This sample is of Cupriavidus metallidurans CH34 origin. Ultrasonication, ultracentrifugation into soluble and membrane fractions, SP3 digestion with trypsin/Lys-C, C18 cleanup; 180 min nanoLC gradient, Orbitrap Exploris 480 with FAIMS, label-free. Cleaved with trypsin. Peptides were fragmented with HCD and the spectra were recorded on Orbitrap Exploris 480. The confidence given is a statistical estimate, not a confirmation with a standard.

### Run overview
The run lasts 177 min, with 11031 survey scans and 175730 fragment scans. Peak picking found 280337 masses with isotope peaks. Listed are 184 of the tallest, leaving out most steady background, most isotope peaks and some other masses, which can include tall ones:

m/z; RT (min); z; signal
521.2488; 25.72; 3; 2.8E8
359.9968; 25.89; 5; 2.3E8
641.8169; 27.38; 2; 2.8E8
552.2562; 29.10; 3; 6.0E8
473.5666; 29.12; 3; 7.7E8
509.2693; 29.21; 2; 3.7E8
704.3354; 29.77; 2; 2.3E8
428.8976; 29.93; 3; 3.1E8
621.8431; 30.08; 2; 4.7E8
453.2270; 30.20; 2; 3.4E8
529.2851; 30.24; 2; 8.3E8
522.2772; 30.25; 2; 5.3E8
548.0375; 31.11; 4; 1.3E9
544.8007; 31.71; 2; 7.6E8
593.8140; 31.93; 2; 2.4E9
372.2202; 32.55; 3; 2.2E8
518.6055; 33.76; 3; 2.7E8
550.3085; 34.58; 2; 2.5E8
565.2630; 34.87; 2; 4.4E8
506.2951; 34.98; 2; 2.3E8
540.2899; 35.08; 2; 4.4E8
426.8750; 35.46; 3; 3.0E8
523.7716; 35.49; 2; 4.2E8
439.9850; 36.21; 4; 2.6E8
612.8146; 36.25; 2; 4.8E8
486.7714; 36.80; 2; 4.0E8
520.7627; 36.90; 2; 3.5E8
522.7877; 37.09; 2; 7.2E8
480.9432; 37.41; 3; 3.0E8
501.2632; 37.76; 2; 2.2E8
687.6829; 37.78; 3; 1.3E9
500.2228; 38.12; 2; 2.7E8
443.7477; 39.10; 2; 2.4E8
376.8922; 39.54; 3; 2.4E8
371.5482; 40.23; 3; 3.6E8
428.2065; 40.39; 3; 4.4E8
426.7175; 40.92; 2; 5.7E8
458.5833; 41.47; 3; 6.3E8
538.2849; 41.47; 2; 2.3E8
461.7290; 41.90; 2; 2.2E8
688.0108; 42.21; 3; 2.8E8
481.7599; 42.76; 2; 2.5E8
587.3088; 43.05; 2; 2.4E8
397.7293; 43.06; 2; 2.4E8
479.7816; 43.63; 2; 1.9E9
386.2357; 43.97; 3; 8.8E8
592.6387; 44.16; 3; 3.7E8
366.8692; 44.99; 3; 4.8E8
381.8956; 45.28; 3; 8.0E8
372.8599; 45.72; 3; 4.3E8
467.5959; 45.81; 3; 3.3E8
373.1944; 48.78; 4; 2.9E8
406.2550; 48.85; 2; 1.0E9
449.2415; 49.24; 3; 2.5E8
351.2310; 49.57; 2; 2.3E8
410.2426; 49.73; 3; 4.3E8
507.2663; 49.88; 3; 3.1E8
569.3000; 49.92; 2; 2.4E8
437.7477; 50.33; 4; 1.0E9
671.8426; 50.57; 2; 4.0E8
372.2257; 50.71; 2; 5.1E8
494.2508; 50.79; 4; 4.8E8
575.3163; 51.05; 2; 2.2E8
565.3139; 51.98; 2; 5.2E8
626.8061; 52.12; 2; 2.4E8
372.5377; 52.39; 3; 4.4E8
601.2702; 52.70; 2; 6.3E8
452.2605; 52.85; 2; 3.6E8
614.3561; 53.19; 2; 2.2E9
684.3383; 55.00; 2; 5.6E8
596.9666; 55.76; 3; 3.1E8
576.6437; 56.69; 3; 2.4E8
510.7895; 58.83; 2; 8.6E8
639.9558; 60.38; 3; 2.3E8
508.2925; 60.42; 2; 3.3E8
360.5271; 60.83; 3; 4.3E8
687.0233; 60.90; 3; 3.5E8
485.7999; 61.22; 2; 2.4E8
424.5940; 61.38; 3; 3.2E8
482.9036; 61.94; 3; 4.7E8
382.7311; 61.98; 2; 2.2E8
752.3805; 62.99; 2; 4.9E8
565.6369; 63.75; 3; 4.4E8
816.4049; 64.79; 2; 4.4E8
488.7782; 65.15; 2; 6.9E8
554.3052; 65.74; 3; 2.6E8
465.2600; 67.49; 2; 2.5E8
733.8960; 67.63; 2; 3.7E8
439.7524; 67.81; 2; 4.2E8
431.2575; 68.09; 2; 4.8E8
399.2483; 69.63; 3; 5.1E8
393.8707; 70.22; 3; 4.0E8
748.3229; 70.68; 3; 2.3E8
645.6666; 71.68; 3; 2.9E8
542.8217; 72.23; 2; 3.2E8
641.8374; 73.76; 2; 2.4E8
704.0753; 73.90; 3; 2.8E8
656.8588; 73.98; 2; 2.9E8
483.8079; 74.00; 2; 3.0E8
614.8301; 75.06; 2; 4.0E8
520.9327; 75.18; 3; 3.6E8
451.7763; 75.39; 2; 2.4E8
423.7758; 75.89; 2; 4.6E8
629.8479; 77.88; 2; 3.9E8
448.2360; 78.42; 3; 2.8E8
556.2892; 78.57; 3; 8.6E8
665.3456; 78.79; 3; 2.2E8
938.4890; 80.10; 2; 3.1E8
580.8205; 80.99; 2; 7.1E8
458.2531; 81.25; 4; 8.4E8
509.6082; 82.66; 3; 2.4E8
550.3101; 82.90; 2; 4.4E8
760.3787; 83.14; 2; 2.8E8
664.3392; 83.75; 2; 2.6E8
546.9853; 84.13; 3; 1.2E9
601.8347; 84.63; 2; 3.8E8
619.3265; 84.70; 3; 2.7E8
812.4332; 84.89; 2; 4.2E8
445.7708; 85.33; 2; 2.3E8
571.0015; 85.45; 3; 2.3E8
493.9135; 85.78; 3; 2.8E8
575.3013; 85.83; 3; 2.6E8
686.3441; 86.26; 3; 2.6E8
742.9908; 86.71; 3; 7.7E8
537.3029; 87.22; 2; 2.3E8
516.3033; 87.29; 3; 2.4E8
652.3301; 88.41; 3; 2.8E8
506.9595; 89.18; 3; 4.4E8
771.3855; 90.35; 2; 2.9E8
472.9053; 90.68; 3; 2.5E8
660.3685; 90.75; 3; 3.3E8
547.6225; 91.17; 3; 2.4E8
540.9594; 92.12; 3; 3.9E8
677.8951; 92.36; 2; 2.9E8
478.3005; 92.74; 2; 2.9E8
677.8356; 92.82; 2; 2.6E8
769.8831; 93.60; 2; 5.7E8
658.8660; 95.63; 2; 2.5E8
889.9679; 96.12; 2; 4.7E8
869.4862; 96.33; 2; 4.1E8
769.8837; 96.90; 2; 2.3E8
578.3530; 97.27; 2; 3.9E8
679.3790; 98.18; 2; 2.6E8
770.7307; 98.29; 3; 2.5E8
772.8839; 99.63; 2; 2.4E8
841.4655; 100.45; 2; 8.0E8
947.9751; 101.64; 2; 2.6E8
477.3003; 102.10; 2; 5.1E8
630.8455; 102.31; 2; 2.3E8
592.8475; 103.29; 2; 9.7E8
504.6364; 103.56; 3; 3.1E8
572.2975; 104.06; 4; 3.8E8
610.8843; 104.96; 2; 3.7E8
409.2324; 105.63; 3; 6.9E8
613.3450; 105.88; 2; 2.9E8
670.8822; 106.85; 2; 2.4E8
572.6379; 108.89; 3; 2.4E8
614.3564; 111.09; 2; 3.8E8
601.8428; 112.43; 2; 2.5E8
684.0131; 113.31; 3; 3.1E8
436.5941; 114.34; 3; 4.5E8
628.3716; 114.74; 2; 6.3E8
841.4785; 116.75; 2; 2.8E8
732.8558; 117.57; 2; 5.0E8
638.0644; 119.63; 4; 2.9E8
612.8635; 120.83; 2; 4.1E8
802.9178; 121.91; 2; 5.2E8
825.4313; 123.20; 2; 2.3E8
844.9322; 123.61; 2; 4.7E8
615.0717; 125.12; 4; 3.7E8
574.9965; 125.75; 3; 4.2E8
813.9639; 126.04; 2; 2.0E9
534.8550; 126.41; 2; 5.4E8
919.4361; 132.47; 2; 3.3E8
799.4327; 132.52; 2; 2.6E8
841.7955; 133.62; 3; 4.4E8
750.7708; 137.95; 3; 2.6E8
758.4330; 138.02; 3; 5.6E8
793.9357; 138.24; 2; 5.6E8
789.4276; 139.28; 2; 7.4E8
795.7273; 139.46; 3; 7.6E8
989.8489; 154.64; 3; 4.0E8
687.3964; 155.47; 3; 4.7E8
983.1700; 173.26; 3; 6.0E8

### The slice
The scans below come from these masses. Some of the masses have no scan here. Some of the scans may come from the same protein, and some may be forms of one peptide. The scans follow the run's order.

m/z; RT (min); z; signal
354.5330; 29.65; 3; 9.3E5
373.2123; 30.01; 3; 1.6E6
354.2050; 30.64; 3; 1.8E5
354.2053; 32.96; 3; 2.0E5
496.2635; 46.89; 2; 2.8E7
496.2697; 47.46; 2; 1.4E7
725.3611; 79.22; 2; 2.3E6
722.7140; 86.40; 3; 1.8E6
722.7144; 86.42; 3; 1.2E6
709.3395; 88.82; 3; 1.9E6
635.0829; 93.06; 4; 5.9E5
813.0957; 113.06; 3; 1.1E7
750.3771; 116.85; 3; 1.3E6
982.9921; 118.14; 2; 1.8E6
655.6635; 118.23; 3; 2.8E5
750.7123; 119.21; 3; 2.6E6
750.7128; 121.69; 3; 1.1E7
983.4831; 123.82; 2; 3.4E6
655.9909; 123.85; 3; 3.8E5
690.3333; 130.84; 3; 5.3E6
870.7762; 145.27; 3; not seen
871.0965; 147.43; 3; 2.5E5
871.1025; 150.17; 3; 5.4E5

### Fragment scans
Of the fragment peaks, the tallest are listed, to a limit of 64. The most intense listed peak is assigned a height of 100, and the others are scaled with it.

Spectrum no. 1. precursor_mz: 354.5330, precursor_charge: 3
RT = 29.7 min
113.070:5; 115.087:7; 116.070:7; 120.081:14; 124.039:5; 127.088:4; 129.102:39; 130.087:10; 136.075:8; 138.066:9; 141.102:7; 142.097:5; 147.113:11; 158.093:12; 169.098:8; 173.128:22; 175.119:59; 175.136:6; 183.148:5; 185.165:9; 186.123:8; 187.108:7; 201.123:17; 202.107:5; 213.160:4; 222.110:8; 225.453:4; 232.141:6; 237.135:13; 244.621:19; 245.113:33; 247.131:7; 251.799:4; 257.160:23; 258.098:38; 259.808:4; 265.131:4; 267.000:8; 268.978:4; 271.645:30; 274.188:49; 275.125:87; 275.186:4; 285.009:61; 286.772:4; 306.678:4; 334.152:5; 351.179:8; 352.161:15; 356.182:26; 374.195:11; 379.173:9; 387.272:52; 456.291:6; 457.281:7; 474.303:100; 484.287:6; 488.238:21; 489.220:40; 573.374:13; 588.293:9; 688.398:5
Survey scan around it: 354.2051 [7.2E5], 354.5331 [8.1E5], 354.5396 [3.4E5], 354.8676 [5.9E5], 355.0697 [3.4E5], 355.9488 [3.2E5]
Fragment ions:
  175.12 y1
  274.19 y2
  387.27 y3
  474.30 y4
  573.37 y5
  688.40 y6
  275.13 b2
  138.07 b2^2
  374.20 b3
  489.22 b4
  245.11 b4^2
  588.29 b5
  158.09 y1-NH3
  257.16 y2-NH3
  456.29 y4-H2O
  457.28 y4-NH3
  356.18 b3-H2O
  247.13 a2
  169.10 int VS-H2O
  173.13 int SL-CO
  185.17 int LV-CO
  187.11 int VS
  201.12 int SL
  213.16 int LV
  237.14 int HV
  352.16 int HVN[Deamidated]
Putative peptide: HHVN[Deamidated]VSLVR (99%)

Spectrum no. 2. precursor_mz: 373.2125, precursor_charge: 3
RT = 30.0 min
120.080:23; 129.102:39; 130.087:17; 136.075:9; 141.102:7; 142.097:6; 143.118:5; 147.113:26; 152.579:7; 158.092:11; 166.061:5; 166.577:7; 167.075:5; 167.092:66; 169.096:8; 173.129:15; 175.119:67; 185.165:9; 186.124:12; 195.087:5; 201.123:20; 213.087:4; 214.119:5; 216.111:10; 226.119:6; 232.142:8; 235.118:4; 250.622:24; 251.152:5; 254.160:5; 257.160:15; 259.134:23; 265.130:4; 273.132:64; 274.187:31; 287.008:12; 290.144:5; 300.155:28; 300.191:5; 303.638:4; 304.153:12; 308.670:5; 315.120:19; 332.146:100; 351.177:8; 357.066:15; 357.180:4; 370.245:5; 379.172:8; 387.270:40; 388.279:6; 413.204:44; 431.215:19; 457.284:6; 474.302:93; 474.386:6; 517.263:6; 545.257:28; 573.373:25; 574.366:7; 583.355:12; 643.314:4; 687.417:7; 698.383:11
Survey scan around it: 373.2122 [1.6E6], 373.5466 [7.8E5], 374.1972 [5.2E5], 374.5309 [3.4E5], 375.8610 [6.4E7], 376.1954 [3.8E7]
Fragment ions:
  175.12 y1
  274.19 y2
  387.27 y3
  474.30 y4
  573.37 y5
  687.42 y6
  195.09 b1
  332.15 b2
  166.58 b2^2
  431.22 b3
  216.11 b3^2
  545.26 b4
  273.13 b4^2
  158.09 y1-NH3
  257.16 y2-NH3
  370.25 y3-NH3
  413.20 b3-H2O
  357.18 b6-H2O^2
  167.09 a1
  304.15 a2
  517.26 a4
  173.13 int SL-CO
  186.12 int VN-CO
  201.12 int SL
  214.12 int VN
  300.19 int VSL
  351.18 int HVN
Putative peptide: [Carbamidomethyl]-HHVNVSLVR (45%); or H[Carbamidomethyl]HVNVSLVR (30%); or HH[Carbamidomethyl]VNVSLVR (15%)

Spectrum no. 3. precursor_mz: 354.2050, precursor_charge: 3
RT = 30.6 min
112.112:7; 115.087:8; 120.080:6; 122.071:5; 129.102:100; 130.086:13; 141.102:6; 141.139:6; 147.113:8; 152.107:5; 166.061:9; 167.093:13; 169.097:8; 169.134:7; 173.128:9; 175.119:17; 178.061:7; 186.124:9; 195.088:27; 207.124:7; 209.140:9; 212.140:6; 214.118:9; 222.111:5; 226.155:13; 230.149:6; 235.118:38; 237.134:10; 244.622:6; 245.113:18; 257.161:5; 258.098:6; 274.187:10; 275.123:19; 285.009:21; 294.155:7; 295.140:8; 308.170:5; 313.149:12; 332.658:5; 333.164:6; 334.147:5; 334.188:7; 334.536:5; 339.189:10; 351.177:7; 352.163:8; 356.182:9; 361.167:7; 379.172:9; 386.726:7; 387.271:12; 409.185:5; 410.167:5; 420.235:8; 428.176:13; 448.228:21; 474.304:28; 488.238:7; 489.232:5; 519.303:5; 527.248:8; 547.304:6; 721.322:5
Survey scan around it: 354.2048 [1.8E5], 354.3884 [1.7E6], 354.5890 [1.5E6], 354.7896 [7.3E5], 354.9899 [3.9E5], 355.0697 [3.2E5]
Relative to scan 1, this peptide measures about 0.98 Da lighter. Recurring here: that scan's b2, y1, y2, y3 and y4. Moved by the same mass, divided by the ion's charge: scan 1's b4 to 488.24, b4^2 to 244.62.
Fragment ions:
  175.12 y1
  274.19 y2
  387.27 y3
  474.30 y4
  275.12 b2
  488.24 b4
  244.62 b4^2
  294.16 b5^2
  257.16 y2-NH3
  356.18 b3-H2O
Putative peptide: HHVNVSLVR (99%)

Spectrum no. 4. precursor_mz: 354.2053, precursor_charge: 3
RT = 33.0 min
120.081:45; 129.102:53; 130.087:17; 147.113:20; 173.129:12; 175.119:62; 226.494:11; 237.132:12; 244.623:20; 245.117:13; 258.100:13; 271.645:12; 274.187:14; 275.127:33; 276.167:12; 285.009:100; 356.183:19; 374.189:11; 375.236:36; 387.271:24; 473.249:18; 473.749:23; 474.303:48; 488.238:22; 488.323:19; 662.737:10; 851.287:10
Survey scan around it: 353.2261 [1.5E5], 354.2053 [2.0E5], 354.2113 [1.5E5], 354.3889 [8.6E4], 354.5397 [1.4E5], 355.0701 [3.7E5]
The same precursor as scan 3, but 2 min later. Shared peaks include scan 3's b2, b4, b4^2, y1, y2, y3 and y4.
Fragment ions:
  175.12 y1
  274.19 y2
  387.27 y3
  474.30 y4
  275.13 b2
  374.19 b3
  488.24 b4
  244.62 b4^2
  356.18 b3-H2O
Putative peptide: HHVNVSLVR (99%)

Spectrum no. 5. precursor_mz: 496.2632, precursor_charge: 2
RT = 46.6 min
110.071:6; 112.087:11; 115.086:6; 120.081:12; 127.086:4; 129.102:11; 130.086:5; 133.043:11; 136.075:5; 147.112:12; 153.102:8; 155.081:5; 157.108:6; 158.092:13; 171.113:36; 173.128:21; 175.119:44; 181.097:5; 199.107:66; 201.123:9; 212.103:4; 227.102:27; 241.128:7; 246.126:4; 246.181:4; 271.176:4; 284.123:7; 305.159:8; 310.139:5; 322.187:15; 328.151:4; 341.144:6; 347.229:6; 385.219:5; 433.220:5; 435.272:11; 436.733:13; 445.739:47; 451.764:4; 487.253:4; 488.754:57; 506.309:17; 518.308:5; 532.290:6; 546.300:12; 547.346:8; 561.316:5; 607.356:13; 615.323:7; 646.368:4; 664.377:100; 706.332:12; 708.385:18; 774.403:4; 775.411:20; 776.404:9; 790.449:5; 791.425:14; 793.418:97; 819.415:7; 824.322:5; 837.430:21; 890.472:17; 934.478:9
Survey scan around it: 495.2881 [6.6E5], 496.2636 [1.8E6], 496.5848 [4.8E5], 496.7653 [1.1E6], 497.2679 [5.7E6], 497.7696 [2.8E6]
Fragment ions:
  175.12 y1
  322.19 y2
  435.27 y3
  506.31 y4
  607.36 y5
  664.38 y6
  793.42 y7
  890.47 y8
  445.74 y8^2
  199.11 b2
  328.15 b3
  157.11 y1-H2O
  158.09 y1-NH3
  305.16 y2-NH3
  646.37 y6-H2O
  775.41 y7-H2O
  436.73 y8-H2O^2
  181.10 b2-H2O
  310.14 b3-H2O
  171.11 a2
  487.25 p-H2O^2
  227.10 int PE
  284.12 int PEG
  112.09 R-NH3 immonium
  120.08 F immonium
Putative peptide: TPEGTAIFR (99%)

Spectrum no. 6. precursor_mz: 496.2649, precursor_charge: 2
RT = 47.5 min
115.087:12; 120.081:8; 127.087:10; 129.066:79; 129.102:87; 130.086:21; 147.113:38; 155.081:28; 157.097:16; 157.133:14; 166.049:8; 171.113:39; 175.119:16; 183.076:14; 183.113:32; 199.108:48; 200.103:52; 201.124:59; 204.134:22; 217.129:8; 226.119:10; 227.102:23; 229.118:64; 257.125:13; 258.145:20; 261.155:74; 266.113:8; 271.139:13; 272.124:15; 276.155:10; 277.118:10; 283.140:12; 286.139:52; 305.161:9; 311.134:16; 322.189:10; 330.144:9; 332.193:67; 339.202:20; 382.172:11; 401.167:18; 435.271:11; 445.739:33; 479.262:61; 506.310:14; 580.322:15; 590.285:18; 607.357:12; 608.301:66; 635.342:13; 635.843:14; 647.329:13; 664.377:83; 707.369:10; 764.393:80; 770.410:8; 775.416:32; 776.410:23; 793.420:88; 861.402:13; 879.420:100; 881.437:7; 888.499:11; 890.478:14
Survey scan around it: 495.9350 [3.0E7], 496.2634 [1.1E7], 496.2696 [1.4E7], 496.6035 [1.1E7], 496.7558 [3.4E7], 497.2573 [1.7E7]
The same precursor as scan 5. The peaks in common include scan 5's y2, y3, y4, y5, y6, y7, y8 and y8^2.
Fragment ions:
  175.12 y1
  322.19 y2
  435.27 y3
  506.31 y4
  607.36 y5
  664.38 y6
  793.42 y7
  890.48 y8
  445.74 y8^2
  199.11 b2
  305.16 y2-NH3
  775.42 y7-H2O
  171.11 a2
  120.08 F immonium
Putative peptide: TPEGTAIFR (99%)
Likely also present: IDGVEFAGGK (2+, m/z 496.76): y1 147.11, y2 204.13, b2 229.12, y3 261.16, b3 286.14, y4 332.19, y5 479.26, y6 608.30, y7 707.37, y8 764.39, y9 879.42

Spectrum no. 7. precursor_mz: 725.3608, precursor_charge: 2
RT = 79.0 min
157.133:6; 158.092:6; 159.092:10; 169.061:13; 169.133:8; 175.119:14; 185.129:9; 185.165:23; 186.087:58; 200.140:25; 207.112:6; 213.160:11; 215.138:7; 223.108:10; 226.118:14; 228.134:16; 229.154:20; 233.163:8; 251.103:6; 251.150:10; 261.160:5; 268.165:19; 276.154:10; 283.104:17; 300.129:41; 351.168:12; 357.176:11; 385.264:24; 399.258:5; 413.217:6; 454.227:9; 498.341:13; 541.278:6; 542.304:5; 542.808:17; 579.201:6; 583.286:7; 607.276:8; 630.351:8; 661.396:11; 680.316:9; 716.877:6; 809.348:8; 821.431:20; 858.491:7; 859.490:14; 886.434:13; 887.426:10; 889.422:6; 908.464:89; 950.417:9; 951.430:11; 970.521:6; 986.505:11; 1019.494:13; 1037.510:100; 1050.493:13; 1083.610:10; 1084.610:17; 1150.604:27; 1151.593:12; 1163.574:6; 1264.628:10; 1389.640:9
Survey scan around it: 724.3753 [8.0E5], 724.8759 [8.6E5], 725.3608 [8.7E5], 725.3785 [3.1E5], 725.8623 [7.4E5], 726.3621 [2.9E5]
Fragment ions:
  229.15 y2
  498.34 y4
  661.40 y5
  821.43 y6
  908.46 y7
  1037.51 y8
  1150.60 y9
  1264.63 y10
  186.09 b2
  300.13 b3
  413.22 b4
  1019.49 y8-H2O
  169.06 b2-NH3
  283.10 b3-NH3
  158.09 a2
  200.14 int NL-CO
  228.13 int NL
  357.18 int NLE
Putative peptide: ANNLESC[Carbamidomethyl]YIRPL (99%)

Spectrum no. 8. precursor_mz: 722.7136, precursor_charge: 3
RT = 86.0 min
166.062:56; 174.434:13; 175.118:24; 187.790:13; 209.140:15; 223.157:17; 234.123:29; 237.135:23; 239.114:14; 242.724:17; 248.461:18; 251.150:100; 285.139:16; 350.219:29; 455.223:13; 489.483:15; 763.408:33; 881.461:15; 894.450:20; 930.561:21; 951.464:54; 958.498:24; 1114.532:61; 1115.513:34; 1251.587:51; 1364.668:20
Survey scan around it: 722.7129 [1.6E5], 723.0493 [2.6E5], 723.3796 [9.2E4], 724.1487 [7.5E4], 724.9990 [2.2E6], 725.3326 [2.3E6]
Fragment ions:
  175.12 y1
  763.41 y7
  894.45 y8
  951.46 y9
  1114.53 y10
  1251.59 y11
  1364.67 y12
  958.50 y17^2
  251.15 b2
  350.22 b3
  223.16 a2
  209.14 int HV-CO
  237.14 int HV
  239.11 int TH
Putative peptide: IHVLTHTLHYGMGVFEGVR (99%)

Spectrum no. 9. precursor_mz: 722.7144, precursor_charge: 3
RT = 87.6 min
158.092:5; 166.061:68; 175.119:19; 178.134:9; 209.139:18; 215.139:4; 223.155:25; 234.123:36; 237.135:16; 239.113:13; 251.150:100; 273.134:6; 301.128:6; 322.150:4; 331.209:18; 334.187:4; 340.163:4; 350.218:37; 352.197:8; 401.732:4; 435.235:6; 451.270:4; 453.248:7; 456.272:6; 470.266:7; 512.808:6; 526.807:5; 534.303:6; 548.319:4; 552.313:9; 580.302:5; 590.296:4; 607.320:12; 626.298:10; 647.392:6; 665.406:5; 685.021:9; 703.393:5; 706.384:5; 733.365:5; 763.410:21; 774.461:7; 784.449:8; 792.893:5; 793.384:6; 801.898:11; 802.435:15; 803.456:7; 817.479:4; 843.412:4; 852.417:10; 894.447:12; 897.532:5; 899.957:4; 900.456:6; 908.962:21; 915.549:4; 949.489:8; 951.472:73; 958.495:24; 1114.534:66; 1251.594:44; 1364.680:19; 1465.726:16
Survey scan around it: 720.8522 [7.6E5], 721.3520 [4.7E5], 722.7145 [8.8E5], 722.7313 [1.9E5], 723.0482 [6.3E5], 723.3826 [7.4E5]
Same precursor as scan 8, but 2 min later. The peaks in common include that scan's y1, y7, y8, y9, y10, y11, y12 and y17^2.
Fragment ions:
  175.12 y1
  331.21 y3
  607.32 y5
  706.38 y6
  763.41 y7
  894.45 y8
  951.47 y9
  1114.53 y10
  1251.59 y11
  626.30 y11^2
  1364.68 y12
  1465.73 y13
  733.37 y13^2
  801.90 y14^2
  852.42 y15^2
  908.96 y16^2
  958.50 y17^2
  685.02 y18^3
  251.15 b2
  350.22 b3
  401.73 b7^2
  915.55 b8
  526.81 b9^2
  158.09 y1-NH3
  590.30 y5-NH3
  792.89 y14-H2O^2
  793.38 y14-NH3^2
  843.41 y15-H2O^2
  899.96 y16-H2O^2
  900.46 y16-NH3^2
  949.49 y17-H2O^2
  784.45 b7-H2O
  897.53 b8-H2O
  223.16 a2
  209.14 int HV-CO
  215.14 int LT
  237.14 int HV
  239.11 int TH
  273.13 int HY-CO
  301.13 int HY
  322.15 int THT-H2O
  334.19 int LTH-H2O
  340.16 int THT
  352.20 int LTH
  453.25 int LTHT
Putative peptide: IHVLTHTLHYGMGVFEGVR (99%)

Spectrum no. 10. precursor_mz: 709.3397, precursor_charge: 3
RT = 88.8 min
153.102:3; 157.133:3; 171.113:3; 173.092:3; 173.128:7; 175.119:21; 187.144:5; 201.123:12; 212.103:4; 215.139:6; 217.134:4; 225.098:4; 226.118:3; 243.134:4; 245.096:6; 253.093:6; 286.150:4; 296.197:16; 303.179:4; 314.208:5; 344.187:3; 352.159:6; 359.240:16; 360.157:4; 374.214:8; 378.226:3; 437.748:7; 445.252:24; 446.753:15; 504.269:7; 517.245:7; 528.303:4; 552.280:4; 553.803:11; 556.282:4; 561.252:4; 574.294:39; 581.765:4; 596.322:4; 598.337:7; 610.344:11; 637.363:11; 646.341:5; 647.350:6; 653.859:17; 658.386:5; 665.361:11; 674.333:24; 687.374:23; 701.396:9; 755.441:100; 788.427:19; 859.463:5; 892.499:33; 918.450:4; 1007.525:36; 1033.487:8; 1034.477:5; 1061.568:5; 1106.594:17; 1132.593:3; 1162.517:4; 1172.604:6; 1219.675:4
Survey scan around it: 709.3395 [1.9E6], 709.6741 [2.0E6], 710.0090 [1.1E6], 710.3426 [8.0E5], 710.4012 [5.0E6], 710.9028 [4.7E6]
Fragment ions:
  175.12 y1
  303.18 y2
  374.21 y3
  445.25 y4
  574.29 y5
  687.37 y6
  788.43 y7
  859.46 y8
  674.33 y12^2
  171.11 b1
  286.15 y2-NH3
  556.28 y5-H2O
  360.16 int PFD
Putative peptide: [Carbamidomethyl]-IFQMAMPFDEATLEAAQR (75%); or something unlisted (25%)

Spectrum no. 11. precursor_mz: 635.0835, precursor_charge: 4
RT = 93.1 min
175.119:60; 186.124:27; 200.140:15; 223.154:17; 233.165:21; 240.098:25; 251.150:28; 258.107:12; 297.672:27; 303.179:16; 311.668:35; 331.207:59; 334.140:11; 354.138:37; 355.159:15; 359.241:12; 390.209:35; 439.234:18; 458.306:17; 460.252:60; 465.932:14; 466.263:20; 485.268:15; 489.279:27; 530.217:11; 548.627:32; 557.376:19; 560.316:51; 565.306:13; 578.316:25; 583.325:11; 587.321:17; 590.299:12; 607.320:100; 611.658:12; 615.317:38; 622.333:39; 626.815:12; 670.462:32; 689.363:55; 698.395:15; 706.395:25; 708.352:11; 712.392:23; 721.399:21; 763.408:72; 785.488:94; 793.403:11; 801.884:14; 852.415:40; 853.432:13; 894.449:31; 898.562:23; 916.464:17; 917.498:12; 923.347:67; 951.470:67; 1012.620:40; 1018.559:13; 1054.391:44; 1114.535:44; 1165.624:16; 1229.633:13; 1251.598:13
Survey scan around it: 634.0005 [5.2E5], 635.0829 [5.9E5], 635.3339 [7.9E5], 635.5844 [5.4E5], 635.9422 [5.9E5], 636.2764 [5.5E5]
Relative to scan 9, the neutral mass is about 371.18 Da heavier. Shared peaks include scan 9's y6, y7, y8, y9, y10, y11, y14^2 and y15^2. Shifted by that mass, divided by the ion's charge: scan 9's b2 to 622.33 (b5 here), b3 to 721.40 (b6 here), b7^2 to 587.32 (b10^2 here), b9^2 to 712.39 (b12^2 here).
Fragment ions:
  175.12 y1
  331.21 y3
  460.25 y4
  607.32 y5
  706.40 y6
  763.41 y7
  894.45 y8
  951.47 y9
  1114.54 y10
  1251.60 y11
  801.88 y14^2
  852.42 y15^2
  485.27 b4
  622.33 b5
  311.67 b5^2
  721.40 b6
  587.32 b10^2
  712.39 b12^2
  548.63 b14^3
  916.46 b16^2
  590.30 y5-NH3
  689.36 y6-NH3
  355.16 b3-NH3
  578.32 b10-H2O^2
  223.15 int IH-CO
  251.15 int IH
  334.14 int FEG
Putative peptide: DAK[Carbamidomethyl]IHVLTHTLHYGMGVFEGVR (55%); or [Carbamidomethyl]-DAKIHVLTHTLHYGMGVFEGVR (15%); or something unlisted (30%)

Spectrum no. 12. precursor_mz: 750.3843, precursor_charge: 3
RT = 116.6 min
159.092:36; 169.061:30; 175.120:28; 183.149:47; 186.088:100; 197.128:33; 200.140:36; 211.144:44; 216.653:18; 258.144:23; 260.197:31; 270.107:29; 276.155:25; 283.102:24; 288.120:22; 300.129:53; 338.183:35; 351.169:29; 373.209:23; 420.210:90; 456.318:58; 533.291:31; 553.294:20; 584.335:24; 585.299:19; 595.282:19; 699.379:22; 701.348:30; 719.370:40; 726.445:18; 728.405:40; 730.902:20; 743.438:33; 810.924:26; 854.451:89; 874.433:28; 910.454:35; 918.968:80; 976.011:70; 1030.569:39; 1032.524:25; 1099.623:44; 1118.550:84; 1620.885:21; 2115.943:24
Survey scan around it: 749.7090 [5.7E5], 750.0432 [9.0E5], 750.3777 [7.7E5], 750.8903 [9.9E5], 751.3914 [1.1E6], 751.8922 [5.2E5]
Compared with scan 7, the neutral mass is about 799.42 Da heavier. Recurring here: scan 7's b2 and b3. Shifted by that mass: that scan's y6 to 1620.89 (y13 here).
Fragment ions:
  276.16 y2
  420.21 y4
  533.29 y5
  719.37 y6
  1620.89 y13
  810.92 y13^2
  854.45 y14^2
  918.97 y15^2
  1032.52 y17^2
  186.09 b2
  300.13 b3
  258.14 y2-H2O
  701.35 y6-H2O
  584.34 y10-NH3^2
  910.45 y15-NH3^2
  169.06 b2-NH3
  283.10 b3-NH3
  183.15 int PL-CO
  211.14 int PL
  159.09 W immonium
Putative peptide: ANNLESC[Carbamidomethyl]YIRPLVWIGSEK (99%)

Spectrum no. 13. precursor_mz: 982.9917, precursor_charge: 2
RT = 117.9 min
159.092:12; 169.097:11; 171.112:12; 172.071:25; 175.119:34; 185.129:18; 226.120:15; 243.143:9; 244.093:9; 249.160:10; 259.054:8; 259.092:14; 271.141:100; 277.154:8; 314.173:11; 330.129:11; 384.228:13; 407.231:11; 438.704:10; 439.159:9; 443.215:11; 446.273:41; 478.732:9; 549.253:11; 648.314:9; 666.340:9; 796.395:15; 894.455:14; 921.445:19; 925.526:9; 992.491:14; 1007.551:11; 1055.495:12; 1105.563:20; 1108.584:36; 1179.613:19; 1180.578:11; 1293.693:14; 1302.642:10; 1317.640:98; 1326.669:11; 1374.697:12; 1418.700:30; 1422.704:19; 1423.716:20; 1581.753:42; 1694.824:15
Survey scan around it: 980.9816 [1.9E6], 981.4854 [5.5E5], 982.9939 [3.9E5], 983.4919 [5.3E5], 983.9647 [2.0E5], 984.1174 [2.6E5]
Fragment ions:
  175.12 y1
  446.27 y4
  921.45 y8
  992.49 y9
  1105.56 y10
  1317.64 y12
  1418.70 y13
  1581.75 y14
  1694.82 y15
  172.07 b2
  271.14 b3
  384.23 b4
  243.14 a3
  171.11 int GI
  185.13 int LA
  249.16 int IY-CO
  277.15 int IY
Putative peptide: NGVIYTPDLASC[Carbamidomethyl]LDGITR (99%)

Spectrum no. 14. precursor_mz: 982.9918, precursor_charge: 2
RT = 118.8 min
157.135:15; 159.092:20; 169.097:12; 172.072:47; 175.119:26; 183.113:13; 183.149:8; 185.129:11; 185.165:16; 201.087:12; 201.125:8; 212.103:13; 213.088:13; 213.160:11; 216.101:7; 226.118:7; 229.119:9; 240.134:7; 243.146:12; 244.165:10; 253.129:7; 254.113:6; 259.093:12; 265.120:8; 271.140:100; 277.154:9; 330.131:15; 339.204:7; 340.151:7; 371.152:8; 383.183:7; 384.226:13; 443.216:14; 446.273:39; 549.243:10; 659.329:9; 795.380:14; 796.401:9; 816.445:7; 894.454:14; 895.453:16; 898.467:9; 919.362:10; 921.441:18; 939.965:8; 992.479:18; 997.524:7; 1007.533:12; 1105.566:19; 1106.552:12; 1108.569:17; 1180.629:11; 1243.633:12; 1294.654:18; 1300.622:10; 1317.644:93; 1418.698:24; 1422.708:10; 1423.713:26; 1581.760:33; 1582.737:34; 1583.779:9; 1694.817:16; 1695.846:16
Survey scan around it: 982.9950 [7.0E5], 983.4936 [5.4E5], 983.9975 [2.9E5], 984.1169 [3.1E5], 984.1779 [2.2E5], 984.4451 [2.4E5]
The same precursor as scan 13. The peaks in common include scan 13's y1, y4, y8, y9, y10, y12, y13 and y14.
Fragment ions:
  175.12 y1
  446.27 y4
  921.44 y8
  992.48 y9
  1105.57 y10
  1317.64 y12
  659.33 y12^2
  1418.70 y13
  1581.76 y14
  172.07 b2
  271.14 b3
  384.23 b4
  1300.62 y12-NH3
  253.13 b3-H2O
  254.11 b3-NH3
  243.15 a3
  157.14 int LA-CO
  185.13 int LA
  185.17 int VI-CO
  201.13 int DL-CO
  213.09 int PD
  213.16 int VI
  229.12 int DL
  265.12 int YT
  277.15 int IY
Putative peptide: NGVIYTPDLASC[Carbamidomethyl]LDGITR (99%)

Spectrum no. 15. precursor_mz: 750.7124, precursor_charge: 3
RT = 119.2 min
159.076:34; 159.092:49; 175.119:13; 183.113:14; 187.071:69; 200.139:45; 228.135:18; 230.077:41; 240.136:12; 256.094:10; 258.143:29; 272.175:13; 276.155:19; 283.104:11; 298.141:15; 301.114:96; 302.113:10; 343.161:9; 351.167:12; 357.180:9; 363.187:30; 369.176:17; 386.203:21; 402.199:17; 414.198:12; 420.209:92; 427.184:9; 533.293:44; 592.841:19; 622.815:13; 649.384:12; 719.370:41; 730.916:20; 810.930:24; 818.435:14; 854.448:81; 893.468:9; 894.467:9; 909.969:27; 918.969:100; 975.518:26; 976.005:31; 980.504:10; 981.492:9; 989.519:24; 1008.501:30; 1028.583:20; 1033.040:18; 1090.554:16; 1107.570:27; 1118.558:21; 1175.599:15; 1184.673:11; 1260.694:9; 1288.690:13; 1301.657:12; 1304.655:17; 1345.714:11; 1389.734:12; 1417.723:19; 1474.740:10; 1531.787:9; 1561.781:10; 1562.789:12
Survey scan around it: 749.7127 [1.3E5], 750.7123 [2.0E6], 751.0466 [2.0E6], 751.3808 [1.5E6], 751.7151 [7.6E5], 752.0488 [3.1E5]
Compared with scan 12, the neutral mass is about 0.98 Da heavier. Recurring here: scan 12's y2, y4, y5, y6, y13^2, y14^2 and y15^2. Moved by the same mass: scan 12's b2 to 187.07, b3 to 301.11.
Fragment ions:
  276.16 y2
  363.19 y3
  420.21 y4
  533.29 y5
  719.37 y6
  818.44 y7
  1028.58 y9
  1184.67 y10
  592.84 y10^2
  649.38 y11^2
  730.92 y12^2
  810.93 y13^2
  854.45 y14^2
  918.97 y15^2
  975.52 y16^2
  187.07 b2
  301.11 b3
  414.20 b4
  258.14 y2-H2O
  402.20 y4-H2O
  909.97 y15-H2O^2
  283.10 b3-H2O
  159.08 a2
  386.20 a4
  200.14 int NL-CO
  228.14 int NL
  230.08 int N[Deamidated]N
  343.16 int N[Deamidated]NL
  159.09 W immonium
Putative peptide: AN[Deamidated]NLESC[Carbamidomethyl]YIRPLVWIGSEK (95%)

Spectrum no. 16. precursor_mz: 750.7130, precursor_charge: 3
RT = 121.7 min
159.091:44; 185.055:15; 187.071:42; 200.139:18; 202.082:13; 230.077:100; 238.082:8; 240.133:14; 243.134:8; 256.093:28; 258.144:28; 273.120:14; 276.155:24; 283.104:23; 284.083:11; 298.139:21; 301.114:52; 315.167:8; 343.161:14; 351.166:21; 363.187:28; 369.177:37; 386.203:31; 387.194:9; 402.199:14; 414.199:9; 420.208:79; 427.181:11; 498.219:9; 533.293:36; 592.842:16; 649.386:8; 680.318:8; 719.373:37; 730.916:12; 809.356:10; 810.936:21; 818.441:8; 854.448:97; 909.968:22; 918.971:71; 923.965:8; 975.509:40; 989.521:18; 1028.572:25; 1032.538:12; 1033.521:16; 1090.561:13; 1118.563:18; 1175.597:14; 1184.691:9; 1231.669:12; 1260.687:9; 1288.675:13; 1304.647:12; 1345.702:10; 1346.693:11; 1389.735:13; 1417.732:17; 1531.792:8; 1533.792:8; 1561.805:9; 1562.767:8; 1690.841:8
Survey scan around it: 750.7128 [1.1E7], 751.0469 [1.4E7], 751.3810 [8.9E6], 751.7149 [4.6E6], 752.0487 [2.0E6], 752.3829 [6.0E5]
The same precursor as scan 15, but 3 min later. The peaks in common include scan 15's y10, y10^2, y11^2, y12^2, y13^2, y14^2, y15^2 and y16^2.
Fragment ions:
  276.16 y2
  363.19 y3
  420.21 y4
  533.29 y5
  719.37 y6
  818.44 y7
  1028.57 y9
  1184.69 y10
  592.84 y10^2
  649.39 y11^2
  730.92 y12^2
  810.94 y13^2
  854.45 y14^2
  918.97 y15^2
  975.51 y16^2
  1032.54 y17^2
  187.07 b2
  301.11 b3
  414.20 b4
  258.14 y2-H2O
  402.20 y4-H2O
  1690.84 y14-NH3
  909.97 y15-H2O^2
  283.10 b3-H2O
  284.08 b3-NH3
  273.12 a3
  386.20 a4
  202.08 int N[Deamidated]N-CO
  230.08 int N[Deamidated]N
  243.13 int LE
  343.16 int N[Deamidated]NL
  159.09 W immonium
Putative peptide: AN[Deamidated]NLESC[Carbamidomethyl]YIRPLVWIGSEK (95%)

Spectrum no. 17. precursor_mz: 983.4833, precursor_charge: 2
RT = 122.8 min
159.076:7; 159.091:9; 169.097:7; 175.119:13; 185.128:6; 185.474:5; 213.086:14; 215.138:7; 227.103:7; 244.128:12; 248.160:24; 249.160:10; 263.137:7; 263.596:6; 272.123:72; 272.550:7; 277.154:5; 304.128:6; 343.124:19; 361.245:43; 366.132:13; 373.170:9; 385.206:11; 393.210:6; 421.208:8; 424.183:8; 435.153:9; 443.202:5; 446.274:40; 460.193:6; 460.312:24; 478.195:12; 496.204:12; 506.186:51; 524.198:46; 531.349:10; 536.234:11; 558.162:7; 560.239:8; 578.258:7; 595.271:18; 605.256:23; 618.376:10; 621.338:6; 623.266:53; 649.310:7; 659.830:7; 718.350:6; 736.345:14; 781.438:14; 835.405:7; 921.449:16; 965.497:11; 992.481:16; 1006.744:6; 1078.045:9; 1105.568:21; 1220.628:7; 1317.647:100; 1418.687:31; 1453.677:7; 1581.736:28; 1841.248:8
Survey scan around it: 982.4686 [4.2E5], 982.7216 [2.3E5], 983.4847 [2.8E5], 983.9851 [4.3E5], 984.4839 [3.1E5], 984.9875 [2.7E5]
Against scan 14, the neutral mass is about 0.98 Da heavier. The peaks in common include that scan's y1, y4, y8, y9, y10, y12, y13 and y14. Moved by the same mass: scan 14's b3 to 272.12, b4 to 385.21.
Fragment ions:
  175.12 y1
  446.27 y4
  921.45 y8
  992.48 y9
  1105.57 y10
  1317.65 y12
  1418.69 y13
  1581.74 y14
  272.12 b3
  385.21 b4
  649.31 b6
  244.13 a3
Putative peptide: N[Deamidated]GVIYTPDLASC[Carbamidomethyl]LDGITR (95%)

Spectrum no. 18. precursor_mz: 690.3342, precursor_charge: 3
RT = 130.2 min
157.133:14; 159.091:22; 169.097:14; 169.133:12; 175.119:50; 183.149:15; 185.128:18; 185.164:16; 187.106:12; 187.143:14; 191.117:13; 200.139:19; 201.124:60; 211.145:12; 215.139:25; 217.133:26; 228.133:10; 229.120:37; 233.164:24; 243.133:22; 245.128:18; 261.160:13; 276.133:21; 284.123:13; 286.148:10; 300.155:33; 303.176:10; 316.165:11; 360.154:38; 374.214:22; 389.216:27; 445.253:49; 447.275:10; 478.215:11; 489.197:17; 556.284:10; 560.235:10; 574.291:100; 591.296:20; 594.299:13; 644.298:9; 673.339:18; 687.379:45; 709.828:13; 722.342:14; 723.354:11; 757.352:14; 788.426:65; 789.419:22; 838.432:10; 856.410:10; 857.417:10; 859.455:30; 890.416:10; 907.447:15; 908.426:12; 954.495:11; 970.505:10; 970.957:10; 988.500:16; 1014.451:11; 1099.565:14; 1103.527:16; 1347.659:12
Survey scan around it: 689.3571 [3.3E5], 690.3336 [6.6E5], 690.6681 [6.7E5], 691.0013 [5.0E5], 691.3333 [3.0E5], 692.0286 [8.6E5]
Fragment ions:
  175.12 y1
  303.18 y2
  374.21 y3
  445.25 y4
  574.29 y5
  687.38 y6
  788.43 y7
  859.46 y8
  988.50 y9
  1103.53 y10
  1347.66 y12
  261.16 b2
  389.22 b3
  591.30 b5
  722.34 b6
  286.15 y2-NH3
  556.28 y5-H2O
  970.51 y9-H2O
  233.16 a2
  187.14 int TL-CO
  215.14 int TL
  217.13 int PF-CO
  243.13 int LE
  245.13 int PF
  276.13 int FQ
  360.15 int PFD
  478.22 int FQMA
  489.20 int PFDE
  560.24 int PFDEA
Putative peptide: IFQMAMPFDEATLEAAQR (99%)

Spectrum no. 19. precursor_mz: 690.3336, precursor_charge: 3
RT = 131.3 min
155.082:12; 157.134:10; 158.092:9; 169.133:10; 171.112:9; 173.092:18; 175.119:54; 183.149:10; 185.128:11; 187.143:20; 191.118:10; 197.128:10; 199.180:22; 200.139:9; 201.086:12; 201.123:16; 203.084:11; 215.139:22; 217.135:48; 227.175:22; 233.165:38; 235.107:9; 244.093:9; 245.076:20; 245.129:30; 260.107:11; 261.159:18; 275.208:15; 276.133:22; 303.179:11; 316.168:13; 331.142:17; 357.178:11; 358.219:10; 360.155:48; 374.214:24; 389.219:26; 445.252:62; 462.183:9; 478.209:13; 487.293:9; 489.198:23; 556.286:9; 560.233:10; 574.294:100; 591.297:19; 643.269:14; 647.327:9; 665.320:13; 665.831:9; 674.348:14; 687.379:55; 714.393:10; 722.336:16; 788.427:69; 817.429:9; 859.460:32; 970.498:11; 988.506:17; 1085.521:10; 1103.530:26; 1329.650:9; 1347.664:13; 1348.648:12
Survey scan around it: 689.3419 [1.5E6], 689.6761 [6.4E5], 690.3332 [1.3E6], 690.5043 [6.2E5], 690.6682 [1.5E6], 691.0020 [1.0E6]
The same precursor as scan 18. The peaks in common include scan 18's y4, y5, y6, y7, y8, y9, y10 and y12.
Fragment ions:
  175.12 y1
  303.18 y2
  374.21 y3
  445.25 y4
  574.29 y5
  687.38 y6
  788.43 y7
  859.46 y8
  988.51 y9
  1103.53 y10
  1347.66 y12
  261.16 b2
  389.22 b3
  591.30 b5
  722.34 b6
  158.09 y1-NH3
  556.29 y5-H2O
  970.50 y9-H2O
  1085.52 y10-H2O
  1329.65 y12-H2O
  665.32 y12-H2O^2
  233.17 a2
  155.08 int AT-H2O
  173.09 int AT
  187.14 int TL-CO
  197.13 int TL-H2O
  201.09 int EA
  203.08 int MA
  215.14 int TL
  217.14 int PF-CO
  245.08 int DE
  245.13 int PF
  260.11 int QM
  276.13 int FQ
  331.14 int QMA
  360.16 int PFD
  462.18 int QMAM
  478.21 int FQMA
  489.20 int PFDE
  560.23 int PFDEA
Putative peptide: IFQMAMPFDEATLEAAQR (99%)

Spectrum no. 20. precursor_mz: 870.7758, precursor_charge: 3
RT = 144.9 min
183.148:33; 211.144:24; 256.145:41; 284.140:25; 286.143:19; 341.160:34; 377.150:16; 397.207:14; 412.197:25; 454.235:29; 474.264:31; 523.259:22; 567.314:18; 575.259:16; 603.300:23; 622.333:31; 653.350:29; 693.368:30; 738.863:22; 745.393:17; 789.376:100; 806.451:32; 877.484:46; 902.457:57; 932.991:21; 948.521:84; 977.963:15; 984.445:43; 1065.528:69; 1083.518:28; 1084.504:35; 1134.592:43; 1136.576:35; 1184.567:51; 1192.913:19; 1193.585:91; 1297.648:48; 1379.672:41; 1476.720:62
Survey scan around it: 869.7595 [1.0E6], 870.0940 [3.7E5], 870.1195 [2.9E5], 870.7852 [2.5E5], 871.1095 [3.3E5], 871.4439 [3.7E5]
Fragment ions:
  474.26 y4
  603.30 y5
  789.38 y7
  902.46 y8
  1065.53 y9
  1136.58 y10
  1193.59 y11
  1379.67 y12
  1476.72 y13
  738.86 y13^2
  523.26 b5
  622.33 b6
  693.37 b7
  806.45 b8
  877.48 b9
  948.52 b10
  1134.59 b11
  256.15 int WP-CO
  284.14 int WP
  341.16 int PWG
  412.20 int PWGA
  575.26 int PWGAY
Putative peptide: GNTIHVAIAAWPWGAYLGEEGLER (99%)

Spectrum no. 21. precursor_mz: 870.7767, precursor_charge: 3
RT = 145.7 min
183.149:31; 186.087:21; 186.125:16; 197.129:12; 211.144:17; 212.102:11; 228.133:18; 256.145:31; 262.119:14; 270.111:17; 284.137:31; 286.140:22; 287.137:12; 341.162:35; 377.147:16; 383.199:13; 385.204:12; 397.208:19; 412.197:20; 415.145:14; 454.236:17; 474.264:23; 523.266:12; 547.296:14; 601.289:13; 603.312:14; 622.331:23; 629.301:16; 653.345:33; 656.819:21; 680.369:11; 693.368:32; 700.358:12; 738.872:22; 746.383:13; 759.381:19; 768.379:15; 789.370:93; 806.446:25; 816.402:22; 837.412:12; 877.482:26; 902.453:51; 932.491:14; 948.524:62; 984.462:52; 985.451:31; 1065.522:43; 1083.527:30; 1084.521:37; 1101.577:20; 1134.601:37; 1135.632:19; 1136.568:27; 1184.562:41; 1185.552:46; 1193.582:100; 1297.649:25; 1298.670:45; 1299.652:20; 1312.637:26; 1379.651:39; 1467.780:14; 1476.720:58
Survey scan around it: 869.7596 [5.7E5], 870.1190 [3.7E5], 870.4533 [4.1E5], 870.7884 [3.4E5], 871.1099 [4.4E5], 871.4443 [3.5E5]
Same precursor as scan 20. Shared peaks include that scan's y7, y8, y9, y10, y11, y12, y13 and y13^2.
Fragment ions:
  474.26 y4
  603.31 y5
  789.37 y7
  902.45 y8
  1065.52 y9
  1136.57 y10
  1193.58 y11
  1379.65 y12
  1476.72 y13
  738.87 y13^2
  523.27 b5
  622.33 b6
  693.37 b7
  806.45 b8
  877.48 b9
  948.52 b10
  1134.60 b11
  287.14 y2-NH3
  700.36 b13-H2O^2
  256.15 int WP-CO
  284.14 int WP
  341.16 int PWG
  412.20 int PWGA
Putative peptide: GNTIHVAIAAWPWGAYLGEEGLER (99%)

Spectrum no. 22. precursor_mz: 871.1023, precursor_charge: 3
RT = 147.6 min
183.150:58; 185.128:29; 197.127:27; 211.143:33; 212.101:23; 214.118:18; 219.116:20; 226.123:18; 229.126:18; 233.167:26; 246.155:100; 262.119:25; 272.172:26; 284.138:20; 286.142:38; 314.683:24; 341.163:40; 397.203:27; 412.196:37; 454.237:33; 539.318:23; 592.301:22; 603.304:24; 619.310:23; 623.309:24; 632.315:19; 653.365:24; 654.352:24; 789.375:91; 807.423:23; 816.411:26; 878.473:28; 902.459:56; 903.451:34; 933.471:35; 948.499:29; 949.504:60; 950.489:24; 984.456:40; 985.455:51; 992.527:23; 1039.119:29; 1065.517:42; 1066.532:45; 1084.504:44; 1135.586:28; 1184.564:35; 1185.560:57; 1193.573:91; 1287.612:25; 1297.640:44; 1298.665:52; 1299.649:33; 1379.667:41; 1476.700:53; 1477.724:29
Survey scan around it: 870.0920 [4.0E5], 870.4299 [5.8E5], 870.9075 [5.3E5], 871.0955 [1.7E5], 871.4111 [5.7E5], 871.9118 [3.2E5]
Relative to scan 21, this peptide measures about 0.98 Da heavier. Shared peaks include scan 21's y5, y7, y8, y9, y11, y12 and y13. Shifted by that mass: scan 21's b6 to 623.31, b8 to 807.42, b9 to 878.47, b10 to 949.50, b11 to 1135.59.
Fragment ions:
  603.30 y5
  789.38 y7
  902.46 y8
  1065.52 y9
  1193.57 y11
  1379.67 y12
  1476.70 y13
  623.31 b6
  807.42 b8
  878.47 b9
  949.50 b10
  1135.59 b11
  229.13 y4-NH3^2
  950.49 y17-H2O^2
  903.45 b17-NH3^2
  412.20 int PWGA
Putative peptide: GN[Deamidated]TIHVAIAAWPWGAYLGEEGLER (85%); or something unlisted (15%)

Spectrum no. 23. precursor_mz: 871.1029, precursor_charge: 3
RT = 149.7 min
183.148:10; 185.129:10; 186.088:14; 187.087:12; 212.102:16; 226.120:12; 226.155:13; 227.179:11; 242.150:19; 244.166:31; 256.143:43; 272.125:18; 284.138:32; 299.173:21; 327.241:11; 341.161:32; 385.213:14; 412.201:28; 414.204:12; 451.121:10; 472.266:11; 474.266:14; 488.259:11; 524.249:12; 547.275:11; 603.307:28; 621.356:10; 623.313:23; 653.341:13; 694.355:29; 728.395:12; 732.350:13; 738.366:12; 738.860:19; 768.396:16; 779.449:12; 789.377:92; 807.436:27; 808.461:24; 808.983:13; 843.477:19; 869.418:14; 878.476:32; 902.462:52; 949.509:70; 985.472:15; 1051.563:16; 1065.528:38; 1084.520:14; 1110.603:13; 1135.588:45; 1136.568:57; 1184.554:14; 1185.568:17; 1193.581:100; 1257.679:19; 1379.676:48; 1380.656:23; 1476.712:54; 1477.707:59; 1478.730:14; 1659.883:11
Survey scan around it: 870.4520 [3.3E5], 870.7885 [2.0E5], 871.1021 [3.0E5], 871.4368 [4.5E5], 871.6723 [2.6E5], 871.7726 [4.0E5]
Same precursor as scan 22, but 2 min later. Recurring here: scan 22's b11, y5, y7, y8, y9, y11, y12 and y13.
Fragment ions:
  474.27 y4
  603.31 y5
  732.35 y6
  789.38 y7
  902.46 y8
  1065.53 y9
  1136.57 y10
  1193.58 y11
  1379.68 y12
  1476.71 y13
  738.86 y13^2
  524.25 b5
  623.31 b6
  694.36 b7
  807.44 b8
  878.48 b9
  949.51 b10
  1135.59 b11
  738.37 b14^2
  185.13 int AI
  256.14 int WP-CO
  284.14 int WP
  341.16 int PWG
  412.20 int PWGA
  1477.71 y13 13C
Putative peptide: GN[Deamidated]TIHVAIAAWPWGAYLGEEGLER (95%)

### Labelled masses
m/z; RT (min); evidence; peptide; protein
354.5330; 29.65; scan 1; HHVN[Deamidated]VSLVR; ilvE
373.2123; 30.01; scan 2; [Carbamidomethyl]-HHVNVSLVR (site uncertain); ilvE
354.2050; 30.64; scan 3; HHVNVSLVR; ilvE
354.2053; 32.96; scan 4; HHVNVSLVR; ilvE
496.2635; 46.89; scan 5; TPEGTAIFR; ilvE
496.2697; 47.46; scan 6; TPEGTAIFR; ilvE
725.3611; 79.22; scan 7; ANNLESC[Carbamidomethyl]YIRPL; ilvE
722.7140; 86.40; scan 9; IHVLTHTLHYGMGVFEGVR; ilvE
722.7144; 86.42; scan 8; IHVLTHTLHYGMGVFEGVR; ilvE
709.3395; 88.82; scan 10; [Carbamidomethyl]-IFQMAMPFDEATLEAAQR (uncertain); ilvE, if the peptide is right
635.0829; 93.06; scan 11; DAK[Carbamidomethyl]IHVLTHTLHYGMGVFEGVR (uncertain); ilvE, if the peptide is right
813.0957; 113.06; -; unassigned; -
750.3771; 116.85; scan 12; ANNLESC[Carbamidomethyl]YIRPLVWIGSEK; ilvE
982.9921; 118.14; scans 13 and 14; NGVIYTPDLASC[Carbamidomethyl]LDGITR; ilvE
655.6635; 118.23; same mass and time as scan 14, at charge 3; NGVIYTPDLASC[Carbamidomethyl]LDGITR; ilvE
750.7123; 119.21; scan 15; AN[Deamidated]NLESC[Carbamidomethyl]YIRPLVWIGSEK; ilvE
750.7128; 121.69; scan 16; AN[Deamidated]NLESC[Carbamidomethyl]YIRPLVWIGSEK; ilvE
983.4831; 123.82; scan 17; N[Deamidated]GVIYTPDLASC[Carbamidomethyl]LDGITR; ilvE
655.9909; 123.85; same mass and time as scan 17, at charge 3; N[Deamidated]GVIYTPDLASC[Carbamidomethyl]LDGITR; ilvE
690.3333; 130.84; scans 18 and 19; IFQMAMPFDEATLEAAQR; ilvE
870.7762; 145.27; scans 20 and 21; GNTIHVAIAAWPWGAYLGEEGLER; ilvE
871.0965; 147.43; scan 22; GN[Deamidated]TIHVAIAAWPWGAYLGEEGLER; ilvE
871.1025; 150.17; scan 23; GN[Deamidated]TIHVAIAAWPWGAYLGEEGLER; ilvE

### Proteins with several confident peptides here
- Scans 1, 2, 3, 4, 5, 6, 7, 8, 9, 12, 13, 14, 15, 16, 17, 18, 19, 20, 21, 22 and 23: 8 peptides of Branched-chain-amino-acid aminotransferase (ilvE, Q1LR47). These scans cover residues 24-42, 46-54, 68-85, 90-108, 115-138, 150-158 and 205-222 of its 306 residues. Scans 10 and 11 may belong here too.